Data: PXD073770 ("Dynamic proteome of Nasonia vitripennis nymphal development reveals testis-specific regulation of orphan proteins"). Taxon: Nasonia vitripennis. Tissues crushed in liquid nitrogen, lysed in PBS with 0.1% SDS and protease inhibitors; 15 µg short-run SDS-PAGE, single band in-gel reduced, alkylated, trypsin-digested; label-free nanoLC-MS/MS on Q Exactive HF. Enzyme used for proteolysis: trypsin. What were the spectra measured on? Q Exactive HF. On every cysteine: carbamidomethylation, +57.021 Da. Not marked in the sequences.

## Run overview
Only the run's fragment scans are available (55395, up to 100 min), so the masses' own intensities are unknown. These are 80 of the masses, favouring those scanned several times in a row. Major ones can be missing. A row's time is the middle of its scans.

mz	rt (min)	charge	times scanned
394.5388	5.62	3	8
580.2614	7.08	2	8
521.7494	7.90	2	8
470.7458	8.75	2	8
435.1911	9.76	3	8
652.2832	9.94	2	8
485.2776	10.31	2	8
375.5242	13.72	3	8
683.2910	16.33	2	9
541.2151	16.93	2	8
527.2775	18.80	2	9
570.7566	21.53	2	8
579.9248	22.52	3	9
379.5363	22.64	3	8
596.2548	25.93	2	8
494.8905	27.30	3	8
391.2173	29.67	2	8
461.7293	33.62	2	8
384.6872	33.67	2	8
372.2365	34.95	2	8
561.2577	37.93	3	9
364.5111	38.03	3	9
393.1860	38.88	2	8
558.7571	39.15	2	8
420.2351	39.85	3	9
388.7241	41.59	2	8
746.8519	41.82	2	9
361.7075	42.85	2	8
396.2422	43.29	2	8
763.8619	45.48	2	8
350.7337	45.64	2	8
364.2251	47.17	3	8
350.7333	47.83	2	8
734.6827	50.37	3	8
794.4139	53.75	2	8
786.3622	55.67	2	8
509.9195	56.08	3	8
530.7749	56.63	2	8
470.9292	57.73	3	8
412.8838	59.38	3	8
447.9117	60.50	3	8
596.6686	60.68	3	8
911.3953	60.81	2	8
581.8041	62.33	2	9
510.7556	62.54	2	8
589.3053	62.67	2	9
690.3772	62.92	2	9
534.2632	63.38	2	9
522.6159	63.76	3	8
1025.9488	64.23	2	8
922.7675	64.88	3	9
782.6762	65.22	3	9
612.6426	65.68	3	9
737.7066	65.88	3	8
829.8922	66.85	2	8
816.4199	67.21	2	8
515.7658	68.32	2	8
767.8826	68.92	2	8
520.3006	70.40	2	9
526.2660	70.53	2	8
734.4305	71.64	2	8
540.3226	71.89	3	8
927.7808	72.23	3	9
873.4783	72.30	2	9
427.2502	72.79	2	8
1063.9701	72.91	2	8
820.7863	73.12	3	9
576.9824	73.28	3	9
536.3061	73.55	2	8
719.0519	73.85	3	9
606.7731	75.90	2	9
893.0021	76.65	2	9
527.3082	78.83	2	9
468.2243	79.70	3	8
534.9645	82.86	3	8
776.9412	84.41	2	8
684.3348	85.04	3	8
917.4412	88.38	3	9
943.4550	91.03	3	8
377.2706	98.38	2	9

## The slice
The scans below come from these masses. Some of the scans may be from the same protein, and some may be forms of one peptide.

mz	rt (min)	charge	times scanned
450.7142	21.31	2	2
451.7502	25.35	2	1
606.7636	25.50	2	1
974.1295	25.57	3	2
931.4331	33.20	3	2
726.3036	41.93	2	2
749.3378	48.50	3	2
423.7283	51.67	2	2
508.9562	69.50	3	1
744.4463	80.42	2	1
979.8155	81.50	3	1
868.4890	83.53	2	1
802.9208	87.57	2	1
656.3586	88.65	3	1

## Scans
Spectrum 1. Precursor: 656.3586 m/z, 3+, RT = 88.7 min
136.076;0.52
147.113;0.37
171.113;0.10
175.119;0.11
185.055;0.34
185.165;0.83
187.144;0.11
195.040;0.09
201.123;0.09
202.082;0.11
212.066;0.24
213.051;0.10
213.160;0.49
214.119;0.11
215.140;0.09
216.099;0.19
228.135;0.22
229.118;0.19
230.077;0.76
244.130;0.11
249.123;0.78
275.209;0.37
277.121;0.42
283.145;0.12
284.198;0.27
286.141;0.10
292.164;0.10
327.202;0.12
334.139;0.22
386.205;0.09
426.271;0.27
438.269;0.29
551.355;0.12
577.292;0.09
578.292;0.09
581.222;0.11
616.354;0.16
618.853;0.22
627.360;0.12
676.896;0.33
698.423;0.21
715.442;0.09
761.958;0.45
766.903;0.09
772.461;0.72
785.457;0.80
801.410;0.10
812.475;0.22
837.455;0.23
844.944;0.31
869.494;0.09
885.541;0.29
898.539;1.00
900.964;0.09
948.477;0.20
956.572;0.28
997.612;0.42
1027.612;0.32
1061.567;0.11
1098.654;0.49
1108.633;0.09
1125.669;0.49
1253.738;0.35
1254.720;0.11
Interpretation: DNNTGLVQQVLSFLYKK
Reliability: 0.99
Source protein: COP9 signalosome complex subunit 3 (100121410, A0A7M7GA42)
Peak labels:
ion	m/z
y(1)	147.11
y(2)	275.21
y(3)	438.27
y(4)	551.36
y(5)	698.42
y(6)	785.46
y(7)	898.54
y(8)	997.61
y(9)	1125.67
y(10)	1253.74
y(10)(2+)	627.36
y(11)(2+)	676.90
y(13)(2+)	761.96
y(14)(2+)	812.48
y(15)(2+)	869.49
b(2)	230.08
y(9)-NH3	1108.63
y(10)-NH3(2+)	618.85
b(2)-H2O	212.07
b(2)-NH3	213.05
a(2)	202.08
int(GL)	171.11
int(LV-CO)	185.17
int(LS)	201.12
int(LV)	213.16
int(NT)	216.10
int(VQ)	228.14
int(YK)	292.16
int(NTGL)	386.21
imm. Y	136.08

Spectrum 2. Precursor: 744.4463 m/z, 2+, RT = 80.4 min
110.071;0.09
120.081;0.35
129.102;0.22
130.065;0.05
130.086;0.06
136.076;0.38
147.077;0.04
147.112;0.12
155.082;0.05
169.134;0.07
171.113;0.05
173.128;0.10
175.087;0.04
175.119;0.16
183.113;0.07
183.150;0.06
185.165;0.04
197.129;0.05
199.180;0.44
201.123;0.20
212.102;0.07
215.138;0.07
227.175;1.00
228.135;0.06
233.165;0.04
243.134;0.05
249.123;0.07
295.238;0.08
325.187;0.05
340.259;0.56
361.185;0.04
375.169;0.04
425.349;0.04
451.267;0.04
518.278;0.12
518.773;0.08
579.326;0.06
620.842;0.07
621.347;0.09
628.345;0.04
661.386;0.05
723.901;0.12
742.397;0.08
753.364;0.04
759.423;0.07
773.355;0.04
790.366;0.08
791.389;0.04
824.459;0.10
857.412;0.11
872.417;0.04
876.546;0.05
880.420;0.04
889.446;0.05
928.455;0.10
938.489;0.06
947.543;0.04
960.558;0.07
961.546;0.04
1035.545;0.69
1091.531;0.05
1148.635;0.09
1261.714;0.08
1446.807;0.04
Interpretation: ILLLPNYTSNLVK
Reliability: 0.99
Source protein: COP9 signalosome complex subunit 3 (100121410, A0A7M7GA42)
Peak labels:
ion	m/z
y(1)	147.11
y(6)	661.39
y(8)	938.49
y(9)	1035.55
y(9)(2+)	518.28
y(10)	1148.64
y(11)	1261.71
b(2)	227.18
b(3)	340.26
y(1)-H2O	129.10
y(1)-NH3	130.09
a(2)	199.18
int(PN)	212.10
int(NL)	228.14
int(LPN)	325.19
imm. Y	136.08
Probably co-isolated: VNDNIILGAGGDYADYQYLR [z=3] - y(1) 175.12, y(3) 451.27, y(4) 579.33, y(6) 857.41, y(7) 928.46

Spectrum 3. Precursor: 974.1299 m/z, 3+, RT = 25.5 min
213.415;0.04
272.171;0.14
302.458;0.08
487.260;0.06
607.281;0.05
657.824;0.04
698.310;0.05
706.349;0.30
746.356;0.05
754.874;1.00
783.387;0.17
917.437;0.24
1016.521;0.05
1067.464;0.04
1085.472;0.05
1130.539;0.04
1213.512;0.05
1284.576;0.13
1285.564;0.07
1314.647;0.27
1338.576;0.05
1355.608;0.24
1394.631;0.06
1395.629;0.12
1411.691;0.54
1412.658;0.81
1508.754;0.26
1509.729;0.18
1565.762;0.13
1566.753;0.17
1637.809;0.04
Interpretation: KALGQNDQDDQAAGPPPSNVSNTQSQPR
Reliability: 0.90
Source protein: COP9 signalosome complex subunit 3 (100121410, A0A7M7GA42)
Peak labels:
ion	m/z
y(2)	272.17
y(4)	487.26
y(8)	917.44
y(9)	1016.52
y(10)	1130.54
y(12)	1314.65
y(12)(2+)	657.82
y(13)	1411.69
y(13)(2+)	706.35
y(14)	1508.75
y(14)(2+)	754.87
y(15)	1565.76
y(15)(2+)	783.39
b(10)	1085.47
b(11)(2+)	607.28
b(12)	1284.58
b(13)	1355.61
b(14)	1412.66
b(10)-H2O	1067.46
b(13)-NH3	1338.58
b(14)-H2O	1394.63
b(14)-NH3	1395.63
b(14)-NH3(2+)	698.31
b(15)-H2O(2+)	746.36
y(15) isotope	1566.75

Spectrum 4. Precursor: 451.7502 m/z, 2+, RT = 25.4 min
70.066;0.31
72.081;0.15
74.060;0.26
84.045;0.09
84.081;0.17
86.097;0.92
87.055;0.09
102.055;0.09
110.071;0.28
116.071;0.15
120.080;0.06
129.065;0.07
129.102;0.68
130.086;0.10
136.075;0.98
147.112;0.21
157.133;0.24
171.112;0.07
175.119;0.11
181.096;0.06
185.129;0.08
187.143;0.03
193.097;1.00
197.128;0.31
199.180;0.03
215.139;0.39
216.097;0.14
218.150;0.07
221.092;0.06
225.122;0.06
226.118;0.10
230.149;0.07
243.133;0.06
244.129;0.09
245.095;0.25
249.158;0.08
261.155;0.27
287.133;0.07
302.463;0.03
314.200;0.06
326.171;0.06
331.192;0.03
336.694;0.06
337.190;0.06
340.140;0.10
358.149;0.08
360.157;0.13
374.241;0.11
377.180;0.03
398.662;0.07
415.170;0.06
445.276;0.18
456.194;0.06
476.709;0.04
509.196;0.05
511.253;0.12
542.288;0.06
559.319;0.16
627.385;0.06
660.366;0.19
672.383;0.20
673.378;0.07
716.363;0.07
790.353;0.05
Interpretation: ELTNALNK
Reliability: 0.99
Source protein: COP9 signalosome complex subunit 3 (100121410, A0A7M7GA42)
Peak labels:
ion	m/z
y(1)	147.11
y(2)	261.16
y(3)	374.24
y(4)	445.28
y(5)	559.32
y(6)	660.37
b(2)	243.13
y(1)-H2O	129.10
y(1)-NH3	130.09
y(2)-NH3	244.13
y(5)-NH3	542.29
b(2)-H2O	225.12
b(3)-H2O	326.17
b(5)-H2O	511.25
a(1)	102.06
a(2)	215.14
int(TNA)	287.13
imm. T	74.06
imm. E-H2O	84.05
imm. K-NH3	84.08
imm. L/I	86.10
imm. N	87.06

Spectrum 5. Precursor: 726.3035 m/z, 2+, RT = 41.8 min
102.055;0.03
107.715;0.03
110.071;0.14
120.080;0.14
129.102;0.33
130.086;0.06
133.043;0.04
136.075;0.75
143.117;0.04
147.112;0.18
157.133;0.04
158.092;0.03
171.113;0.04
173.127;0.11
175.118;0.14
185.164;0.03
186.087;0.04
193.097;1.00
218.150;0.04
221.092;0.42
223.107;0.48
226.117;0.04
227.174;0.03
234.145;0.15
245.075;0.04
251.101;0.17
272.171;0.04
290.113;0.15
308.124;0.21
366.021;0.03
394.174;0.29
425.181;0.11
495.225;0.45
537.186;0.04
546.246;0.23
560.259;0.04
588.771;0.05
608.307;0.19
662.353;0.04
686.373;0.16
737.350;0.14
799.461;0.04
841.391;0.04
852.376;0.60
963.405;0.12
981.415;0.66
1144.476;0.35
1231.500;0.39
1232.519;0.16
Interpretation: GYSYEDEITCSK
Reliability: 0.99
Source protein: Acireductone dioxygenase (A0A7M7G7E4)
Peak labels:
ion	m/z
y(1)	147.11
y(2)	234.15
y(3)	394.17
y(4)	495.23
y(5)	608.31
y(6)	737.35
y(7)	852.38
y(8)	981.42
y(9)	1144.48
y(10)	1231.50
b(2)	221.09
b(3)	308.12
y(1)-H2O	129.10
y(1)-NH3	130.09
y(8)-H2O	963.41
b(3)-H2O	290.11
a(2)	193.10
int(YS-CO)	223.11
int(ED)	245.08
int(YS)	251.10
int(YEDE)	537.19
imm. E	102.06
imm. C(cam)	133.04
imm. Y	136.08

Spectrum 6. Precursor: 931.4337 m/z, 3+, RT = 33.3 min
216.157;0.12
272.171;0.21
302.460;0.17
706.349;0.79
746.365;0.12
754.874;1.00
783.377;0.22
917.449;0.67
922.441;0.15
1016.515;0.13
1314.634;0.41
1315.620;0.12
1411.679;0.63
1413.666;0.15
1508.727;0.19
Against scan 3, this peptide measures about 128.09 Da lighter. Shared peaks include that scan's y(8), y(9), y(12), y(13), y(13)(2+), y(14), y(14)(2+) and y(15)(2+).
Interpretation: ALGQNDQDDQAAGPPPSNVSNTQSQPR
Reliability: 0.90
Source protein: COP9 signalosome complex subunit 3 (100121410, A0A7M7GA42)
Peak labels:
ion	m/z
y(2)	272.17
y(8)	917.45
y(9)	1016.52
y(12)	1314.63
y(13)	1411.68
y(13)(2+)	706.35
y(14)	1508.73
y(14)(2+)	754.87
y(15)(2+)	783.38
y(14)-NH3(2+)	746.37

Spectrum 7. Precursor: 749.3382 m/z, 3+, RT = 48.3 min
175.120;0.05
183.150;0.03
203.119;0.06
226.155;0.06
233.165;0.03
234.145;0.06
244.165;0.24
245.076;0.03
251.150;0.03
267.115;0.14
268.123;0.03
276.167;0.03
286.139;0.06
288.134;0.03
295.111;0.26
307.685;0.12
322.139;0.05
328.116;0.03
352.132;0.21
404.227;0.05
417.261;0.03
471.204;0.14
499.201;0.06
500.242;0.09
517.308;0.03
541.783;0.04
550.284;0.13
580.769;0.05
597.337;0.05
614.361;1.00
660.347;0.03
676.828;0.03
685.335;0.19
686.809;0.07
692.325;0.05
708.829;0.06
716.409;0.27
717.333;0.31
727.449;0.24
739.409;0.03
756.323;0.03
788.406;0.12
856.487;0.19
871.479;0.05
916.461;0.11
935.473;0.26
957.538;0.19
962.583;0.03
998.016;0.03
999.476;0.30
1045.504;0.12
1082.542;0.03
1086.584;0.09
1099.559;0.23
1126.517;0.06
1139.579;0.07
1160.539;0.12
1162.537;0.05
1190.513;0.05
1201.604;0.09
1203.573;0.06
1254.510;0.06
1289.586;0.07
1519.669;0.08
Interpretation: not identified
Several fragments fit a peptide of similar m/z: IFRENQQEDETELPLQTR [z=3] - y(1) 175.12, y(2) 276.17, y(3) 404.23, b(3) 417.26, y(4) 517.31, y(5) 614.36, b(5) 660.35, y(6) 727.45, b(6) 788.41, y(7) 856.49, b(7) 916.46, y(8) 957.54, b(8) 1045.50, y(9) 1086.58, b(9) 1160.54, y(10) 1201.60, b(12) 1519.67

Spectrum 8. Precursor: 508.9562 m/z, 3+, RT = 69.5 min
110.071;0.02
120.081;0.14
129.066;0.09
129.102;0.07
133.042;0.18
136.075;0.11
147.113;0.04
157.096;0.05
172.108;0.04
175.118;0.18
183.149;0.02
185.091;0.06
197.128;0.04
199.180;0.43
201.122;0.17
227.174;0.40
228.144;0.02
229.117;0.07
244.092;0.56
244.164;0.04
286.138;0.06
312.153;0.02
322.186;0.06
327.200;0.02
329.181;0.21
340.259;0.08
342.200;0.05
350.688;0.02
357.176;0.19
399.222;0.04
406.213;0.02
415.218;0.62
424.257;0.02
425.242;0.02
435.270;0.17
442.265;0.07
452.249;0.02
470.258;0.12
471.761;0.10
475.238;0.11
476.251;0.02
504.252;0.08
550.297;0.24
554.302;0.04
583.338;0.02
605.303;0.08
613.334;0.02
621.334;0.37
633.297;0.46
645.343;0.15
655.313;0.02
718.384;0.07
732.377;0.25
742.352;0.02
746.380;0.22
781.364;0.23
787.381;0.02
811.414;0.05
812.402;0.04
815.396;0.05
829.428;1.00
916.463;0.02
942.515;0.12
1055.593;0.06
Interpretation: AGDLIIIPSGIYHR
Reliability: 0.99
Source protein: Acireductone dioxygenase (A0A7M7G7E4)
Peak labels:
ion	m/z
y(1)	175.12
y(3)	475.24
y(5)	645.34
y(6)	732.38
y(7)	829.43
y(7)(2+)	415.22
y(8)	942.52
y(8)(2+)	471.76
y(9)	1055.59
b(2)	129.07
b(3)	244.09
b(4)	357.18
b(5)	470.26
b(6)	583.34
y(7)-H2O	811.41
y(7)-NH3	812.40
y(7)-H2O(2+)	406.21
b(5)-H2O	452.25
a(4)	329.18
a(5)	442.27
int(PS-CO)	157.10
int(PS)	185.09
int(LI-CO)	199.18
int(DL-CO)	201.12
int(LI)	227.17
int(DL)	229.12
int(GDL)	286.14
int(LII)	340.26
int(DLI)	342.20
int(GDLI)	399.22
int(PSGIYH)	655.31
imm. H	110.07
imm. Y	136.08

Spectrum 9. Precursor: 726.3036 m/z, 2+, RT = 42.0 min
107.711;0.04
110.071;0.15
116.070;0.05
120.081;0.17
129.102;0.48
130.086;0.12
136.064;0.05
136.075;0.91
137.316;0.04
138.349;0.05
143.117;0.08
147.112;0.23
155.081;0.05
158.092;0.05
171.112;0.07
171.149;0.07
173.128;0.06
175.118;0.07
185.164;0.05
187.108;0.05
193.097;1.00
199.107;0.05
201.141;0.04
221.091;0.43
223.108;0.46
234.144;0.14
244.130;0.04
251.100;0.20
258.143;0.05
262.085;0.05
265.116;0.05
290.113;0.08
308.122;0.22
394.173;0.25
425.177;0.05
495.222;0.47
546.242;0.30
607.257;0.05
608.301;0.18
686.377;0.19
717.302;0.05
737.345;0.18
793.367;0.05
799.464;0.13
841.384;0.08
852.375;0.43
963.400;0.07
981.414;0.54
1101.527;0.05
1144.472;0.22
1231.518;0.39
The same precursor as scan 5 and at about the same time. Shared peaks include scan 5's y(3), y(4), y(5), y(6), y(7), y(8), y(9) and y(10).
Interpretation: GYSYEDEITCSK
Reliability: 0.99
Source protein: Acireductone dioxygenase (A0A7M7G7E4)
Peak labels:
ion	m/z
y(1)	147.11
y(2)	234.14
y(3)	394.17
y(4)	495.22
y(5)	608.30
y(6)	737.35
y(7)	852.38
y(8)	981.41
y(9)	1144.47
y(10)	1231.52
b(2)	221.09
b(3)	308.12
y(1)-H2O	129.10
y(1)-NH3	130.09
y(8)-H2O	963.40
y(10)-H2O(2+)	607.26
b(3)-H2O	290.11
a(2)	193.10
p-H2O(2+)	717.30
int(YS-CO)	223.11
int(YS)	251.10
int(TC)	262.09
imm. Y	136.08

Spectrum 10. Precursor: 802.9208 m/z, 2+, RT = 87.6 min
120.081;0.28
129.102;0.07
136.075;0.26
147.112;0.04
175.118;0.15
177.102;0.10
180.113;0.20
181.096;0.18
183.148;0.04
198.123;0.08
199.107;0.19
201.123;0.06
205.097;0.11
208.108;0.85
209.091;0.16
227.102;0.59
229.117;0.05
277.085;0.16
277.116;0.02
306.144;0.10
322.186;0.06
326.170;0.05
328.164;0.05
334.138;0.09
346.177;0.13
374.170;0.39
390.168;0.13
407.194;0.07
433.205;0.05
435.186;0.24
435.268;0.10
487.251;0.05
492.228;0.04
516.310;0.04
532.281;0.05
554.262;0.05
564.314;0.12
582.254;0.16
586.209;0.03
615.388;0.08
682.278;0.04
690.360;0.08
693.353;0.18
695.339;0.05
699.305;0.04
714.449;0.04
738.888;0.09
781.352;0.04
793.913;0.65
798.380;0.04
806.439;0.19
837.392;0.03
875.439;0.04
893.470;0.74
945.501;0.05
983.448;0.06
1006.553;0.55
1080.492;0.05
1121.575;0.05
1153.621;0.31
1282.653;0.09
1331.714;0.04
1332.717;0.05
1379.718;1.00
Interpretation: QPPEFLSLEELFR
Reliability: 0.99
Source protein: Acireductone dioxygenase (A0A7M7G7E4)
Peak labels:
ion	m/z
y(1)	175.12
y(2)	322.19
y(3)	435.27
y(4)	564.31
y(5)	693.35
y(6)	806.44
y(7)	893.47
y(8)	1006.55
y(9)	1153.62
y(10)	1282.65
y(11)	1379.72
y(11)(2+)	690.36
y(12)(2+)	738.89
b(2)-H2O	208.11
b(2)-NH3	209.09
b(3)-NH3	306.14
b(4)-NH3	435.19
b(5)-NH3	582.25
b(6)-NH3	695.34
a(2)	198.12
p-H2O(2+)	793.91
int(PE-CO)	199.11
int(LS)	201.12
int(PE)	227.10
int(EF)	277.12
int(PEF)	374.17
int(PEFL)	487.25
imm. F	120.08

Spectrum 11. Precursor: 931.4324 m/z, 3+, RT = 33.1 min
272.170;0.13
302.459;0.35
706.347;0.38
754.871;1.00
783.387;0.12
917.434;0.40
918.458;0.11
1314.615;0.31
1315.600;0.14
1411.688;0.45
The same precursor as scan 6 and at about the same time. Shared peaks include that scan's y(2), y(8), y(12), y(13), y(13)(2+), y(14)(2+) and y(15)(2+).
Interpretation: ALGQNDQDDQAAGPPPSNVSNTQSQPR
Reliability: 0.90
Source protein: COP9 signalosome complex subunit 3 (100121410, A0A7M7GA42)
Peak labels:
ion	m/z
y(2)	272.17
y(8)	917.43
y(12)	1314.62
y(13)	1411.69
y(13)(2+)	706.35
y(14)(2+)	754.87
y(15)(2+)	783.39
y(18)(2+)	918.46

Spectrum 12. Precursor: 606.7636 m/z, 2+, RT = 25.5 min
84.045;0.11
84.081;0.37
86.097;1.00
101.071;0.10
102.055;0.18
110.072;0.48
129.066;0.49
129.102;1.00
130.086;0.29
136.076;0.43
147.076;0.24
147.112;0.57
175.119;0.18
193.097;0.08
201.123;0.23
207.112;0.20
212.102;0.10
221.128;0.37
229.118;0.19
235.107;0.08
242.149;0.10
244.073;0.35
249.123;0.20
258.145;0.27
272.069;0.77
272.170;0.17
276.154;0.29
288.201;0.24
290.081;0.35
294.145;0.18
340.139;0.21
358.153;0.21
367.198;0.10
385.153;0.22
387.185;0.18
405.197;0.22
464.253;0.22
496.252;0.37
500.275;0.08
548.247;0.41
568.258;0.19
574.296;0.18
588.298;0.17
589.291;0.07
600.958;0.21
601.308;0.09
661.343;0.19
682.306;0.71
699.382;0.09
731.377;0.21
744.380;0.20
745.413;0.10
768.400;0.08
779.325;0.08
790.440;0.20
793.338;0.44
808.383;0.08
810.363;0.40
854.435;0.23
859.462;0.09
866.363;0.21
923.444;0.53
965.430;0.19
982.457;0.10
Interpretation: ECLQNYEEK
Reliability: 0.99
Source protein: Acireductone dioxygenase (A0A7M7G7E4)
Peak labels:
ion	m/z
y(1)	147.11
y(2)	276.15
y(3)	405.20
y(4)	568.26
y(5)	682.31
y(6)	810.36
y(7)	923.44
b(2)	290.08
y(1)-H2O	129.10
y(1)-NH3	130.09
y(2)-H2O	258.15
y(3)-H2O	387.19
y(6)-NH3	793.34
b(2)-H2O	272.07
b(3)-H2O	385.15
a(1)	102.06
int(LQ)	242.15
imm. E-H2O	84.05
imm. K-NH3	84.08
imm. L/I	86.10
imm. Q	101.07
imm. Y	136.08

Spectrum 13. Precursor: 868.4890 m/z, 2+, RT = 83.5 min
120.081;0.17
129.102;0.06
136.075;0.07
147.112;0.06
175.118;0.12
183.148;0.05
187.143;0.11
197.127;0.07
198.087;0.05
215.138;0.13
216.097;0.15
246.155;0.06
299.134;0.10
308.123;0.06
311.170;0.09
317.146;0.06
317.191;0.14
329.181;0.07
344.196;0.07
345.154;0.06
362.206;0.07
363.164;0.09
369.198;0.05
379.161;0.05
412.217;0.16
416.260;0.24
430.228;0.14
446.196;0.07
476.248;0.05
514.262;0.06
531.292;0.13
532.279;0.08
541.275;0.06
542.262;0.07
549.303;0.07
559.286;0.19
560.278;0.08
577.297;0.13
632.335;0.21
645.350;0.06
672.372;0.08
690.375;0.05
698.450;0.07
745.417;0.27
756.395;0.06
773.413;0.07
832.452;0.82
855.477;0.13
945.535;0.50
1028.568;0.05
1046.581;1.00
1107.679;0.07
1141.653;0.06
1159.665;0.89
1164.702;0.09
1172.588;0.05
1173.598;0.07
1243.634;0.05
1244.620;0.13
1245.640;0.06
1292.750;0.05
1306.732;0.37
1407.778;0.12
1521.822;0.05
Interpretation: LTNTFLTLSLTDVAAR
Reliability: 0.90
Source protein: COP9 signalosome complex subunit 3 (100121410, A0A7M7GA42)
Peak labels:
ion	m/z
y(1)	175.12
y(2)	246.16
y(3)	317.19
y(4)	416.26
y(5)	531.29
y(6)	632.34
y(7)	745.42
y(8)	832.45
y(9)	945.54
y(10)	1046.58
y(11)	1159.67
y(12)	1306.73
y(13)	1407.78
y(14)	1521.82
b(2)	215.14
b(3)	329.18
b(4)	430.23
b(5)	577.30
b(6)	690.38
y(5)-NH3	514.26
y(10)-H2O	1028.57
y(11)-H2O	1141.65
y(12)-NH3(2+)	645.35
b(2)-H2O	197.13
b(3)-H2O	311.17
b(4)-H2O	412.22
b(5)-H2O	559.29
b(6)-H2O	672.37
b(7)-H2O	773.41
a(2)	187.14
a(5)	549.30
int(TN-H2O)	198.09
int(TN)	216.10
int(TNT-H2O)	299.13
int(TNT)	317.15
int(TFL-H2O)	344.20
int(NTF-H2O)	345.15
int(TFL)	362.21
int(NTF)	363.16
int(NTFL)	476.25
imm. F	120.08

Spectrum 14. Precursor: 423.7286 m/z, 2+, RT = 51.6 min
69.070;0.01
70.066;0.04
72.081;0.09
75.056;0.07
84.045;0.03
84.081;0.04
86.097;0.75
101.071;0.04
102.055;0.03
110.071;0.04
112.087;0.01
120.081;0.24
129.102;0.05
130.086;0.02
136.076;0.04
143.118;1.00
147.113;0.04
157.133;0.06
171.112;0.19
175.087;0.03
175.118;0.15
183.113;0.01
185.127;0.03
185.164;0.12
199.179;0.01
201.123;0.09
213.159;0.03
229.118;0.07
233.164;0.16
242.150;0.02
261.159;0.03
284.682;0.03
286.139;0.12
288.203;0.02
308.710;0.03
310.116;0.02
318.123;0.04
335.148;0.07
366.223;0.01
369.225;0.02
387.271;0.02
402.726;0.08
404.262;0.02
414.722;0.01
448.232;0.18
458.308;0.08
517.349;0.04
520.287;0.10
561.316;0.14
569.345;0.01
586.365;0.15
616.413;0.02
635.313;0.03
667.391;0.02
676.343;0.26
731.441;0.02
Interpretation: GIDLLCR
Reliability: 0.99
Source protein: COP9 signalosome complex subunit 3 (100121410, A0A7M7GA42)
Peak labels:
ion	m/z
y(1)	175.12
y(2)	335.15
y(3)	448.23
y(4)	561.32
y(5)	676.34
b(2)	171.11
b(3)	286.14
y(2)-NH3	318.12
a(2)	143.12
p-H2O(2+)	414.72
int(ID-CO)	201.12
int(ID)	229.12
imm. L/I	86.10
imm. R-NH3	112.09

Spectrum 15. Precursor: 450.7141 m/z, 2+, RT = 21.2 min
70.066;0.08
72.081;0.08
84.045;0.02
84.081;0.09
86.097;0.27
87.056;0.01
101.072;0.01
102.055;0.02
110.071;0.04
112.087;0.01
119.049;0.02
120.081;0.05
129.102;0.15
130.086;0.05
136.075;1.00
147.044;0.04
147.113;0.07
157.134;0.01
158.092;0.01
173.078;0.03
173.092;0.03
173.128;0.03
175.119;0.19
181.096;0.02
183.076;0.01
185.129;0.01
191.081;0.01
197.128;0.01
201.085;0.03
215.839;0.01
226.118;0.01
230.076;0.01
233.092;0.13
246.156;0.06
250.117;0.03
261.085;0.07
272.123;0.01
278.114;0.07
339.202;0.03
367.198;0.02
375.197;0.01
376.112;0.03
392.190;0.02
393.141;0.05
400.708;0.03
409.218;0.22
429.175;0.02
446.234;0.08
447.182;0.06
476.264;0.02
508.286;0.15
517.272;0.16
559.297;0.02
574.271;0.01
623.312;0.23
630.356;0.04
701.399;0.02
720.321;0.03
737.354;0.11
Interpretation: YNDVYAR
Reliability: 0.99
Source protein: COP9 signalosome complex subunit 3 (100121410, A0A7M7GA42)
Peak labels:
ion	m/z
y(1)	175.12
y(2)	246.16
y(3)	409.22
y(4)	508.29
y(5)	623.31
y(6)	737.35
b(2)	278.11
b(3)	393.14
y(1)-NH3	158.09
y(3)-NH3	392.19
b(2)-NH3	261.09
b(3)-NH3	376.11
a(2)	250.12
int(ND)	230.08
imm. V	72.08
imm. N	87.06
imm. R-NH3	112.09
imm. Y	136.08

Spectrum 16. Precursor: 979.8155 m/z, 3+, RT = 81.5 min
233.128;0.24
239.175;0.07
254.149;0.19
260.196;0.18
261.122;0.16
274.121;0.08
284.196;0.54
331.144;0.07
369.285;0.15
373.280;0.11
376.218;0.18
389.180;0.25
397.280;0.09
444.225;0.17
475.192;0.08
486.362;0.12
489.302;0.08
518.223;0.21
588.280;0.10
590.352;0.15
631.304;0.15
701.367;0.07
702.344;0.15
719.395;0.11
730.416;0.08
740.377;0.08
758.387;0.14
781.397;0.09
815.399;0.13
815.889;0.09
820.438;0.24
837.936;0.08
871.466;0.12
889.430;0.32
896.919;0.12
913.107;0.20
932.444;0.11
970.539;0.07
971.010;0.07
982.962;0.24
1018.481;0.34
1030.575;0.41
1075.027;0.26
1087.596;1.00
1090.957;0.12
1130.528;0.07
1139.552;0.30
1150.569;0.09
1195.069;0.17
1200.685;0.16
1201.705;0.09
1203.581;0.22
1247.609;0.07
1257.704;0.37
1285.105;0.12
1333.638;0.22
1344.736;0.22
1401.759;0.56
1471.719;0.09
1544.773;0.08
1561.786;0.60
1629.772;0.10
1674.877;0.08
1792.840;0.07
Interpretation: LSAPYQELATAYGTHSCEEVEDIILK
Reliability: 0.99
Source protein: COP9 signalosome complex subunit 3 (100121410, A0A7M7GA42)
Peak labels:
ion	m/z
y(2)	260.20
y(3)	373.28
y(4)	486.36
y(9)	1087.60
y(10)	1247.61
y(12)	1471.72
y(14)	1629.77
y(14)(2+)	815.40
y(15)	1792.84
y(15)(2+)	896.92
y(16)(2+)	932.44
y(17)(2+)	982.96
y(18)(2+)	1018.48
y(19)(2+)	1075.03
y(20)(2+)	1139.55
y(21)(2+)	1203.58
y(22)(2+)	1285.11
y(23)(2+)	1333.64
y(23)(3+)	889.43
y(24)(3+)	913.11
y(20)-H2O(2+)	1130.53
y(21)-NH3(2+)	1195.07
b(3)-H2O	254.15
int(PYQ)	389.18
int(PYQE)	518.22
int(PYQEL)	631.30
int(PYQELA)	702.34
Probably co-isolated: IGIICGSGLGPITETLTQK [z=2] - b(3) 284.20, y(3) 376.22, b(4) 397.28, y(4) 489.30, y(5) 590.35, b(7) 701.37, y(6) 719.40, b(8) 758.39, y(7) 820.44, b(9) 871.47, y(9) 1030.58, y(11) 1200.69, y(12) 1257.70, y(13) 1344.74, y(14) 1401.76, y(15) 1561.79, y(16) 1674.88

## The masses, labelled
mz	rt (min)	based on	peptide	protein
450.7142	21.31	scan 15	YNDVYAR	COP9 signalosome complex subunit 3 (A0A7M7GA42)
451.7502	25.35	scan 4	ELTNALNK	COP9 signalosome complex subunit 3 (A0A7M7GA42)
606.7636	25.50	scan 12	ECLQNYEEK	Acireductone dioxygenase (A0A7M7G7E4)
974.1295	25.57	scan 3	KALGQNDQDDQAAGPPPSNVSNTQSQPR	COP9 signalosome complex subunit 3 (A0A7M7GA42)
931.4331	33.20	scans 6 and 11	ALGQNDQDDQAAGPPPSNVSNTQSQPR	COP9 signalosome complex subunit 3 (A0A7M7GA42)
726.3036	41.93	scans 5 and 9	GYSYEDEITCSK	Acireductone dioxygenase (A0A7M7G7E4)
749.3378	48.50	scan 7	unlabelled	-
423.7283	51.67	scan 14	GIDLLCR	COP9 signalosome complex subunit 3 (A0A7M7GA42)
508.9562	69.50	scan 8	AGDLIIIPSGIYHR	Acireductone dioxygenase (A0A7M7G7E4)
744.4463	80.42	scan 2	ILLLPNYTSNLVK	COP9 signalosome complex subunit 3 (A0A7M7GA42)
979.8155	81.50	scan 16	LSAPYQELATAYGTHSCEEVEDIILK	COP9 signalosome complex subunit 3 (A0A7M7GA42)
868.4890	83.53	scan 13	LTNTFLTLSLTDVAAR	COP9 signalosome complex subunit 3 (A0A7M7GA42)
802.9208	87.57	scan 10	QPPEFLSLEELFR	Acireductone dioxygenase (A0A7M7G7E4)
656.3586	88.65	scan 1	DNNTGLVQQVLSFLYKK	COP9 signalosome complex subunit 3 (A0A7M7GA42)

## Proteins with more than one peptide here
- Scans 1, 2, 3, 4, 6, 11, 13, 14, 15 and 16: 9 peptides of COP9 signalosome complex subunit 3 (100121410, A0A7M7GA42). These scans cover residues 23-30, 125-131, 240-252, 258-307, 312-327 and 408-435 of its 441 residues.
- Scans 5, 8, 9, 10 and 12: 4 peptides of Acireductone dioxygenase (A0A7M7G7E4). These scans cover residues 21-33, 61-81 and 122-135 of its 185 residues.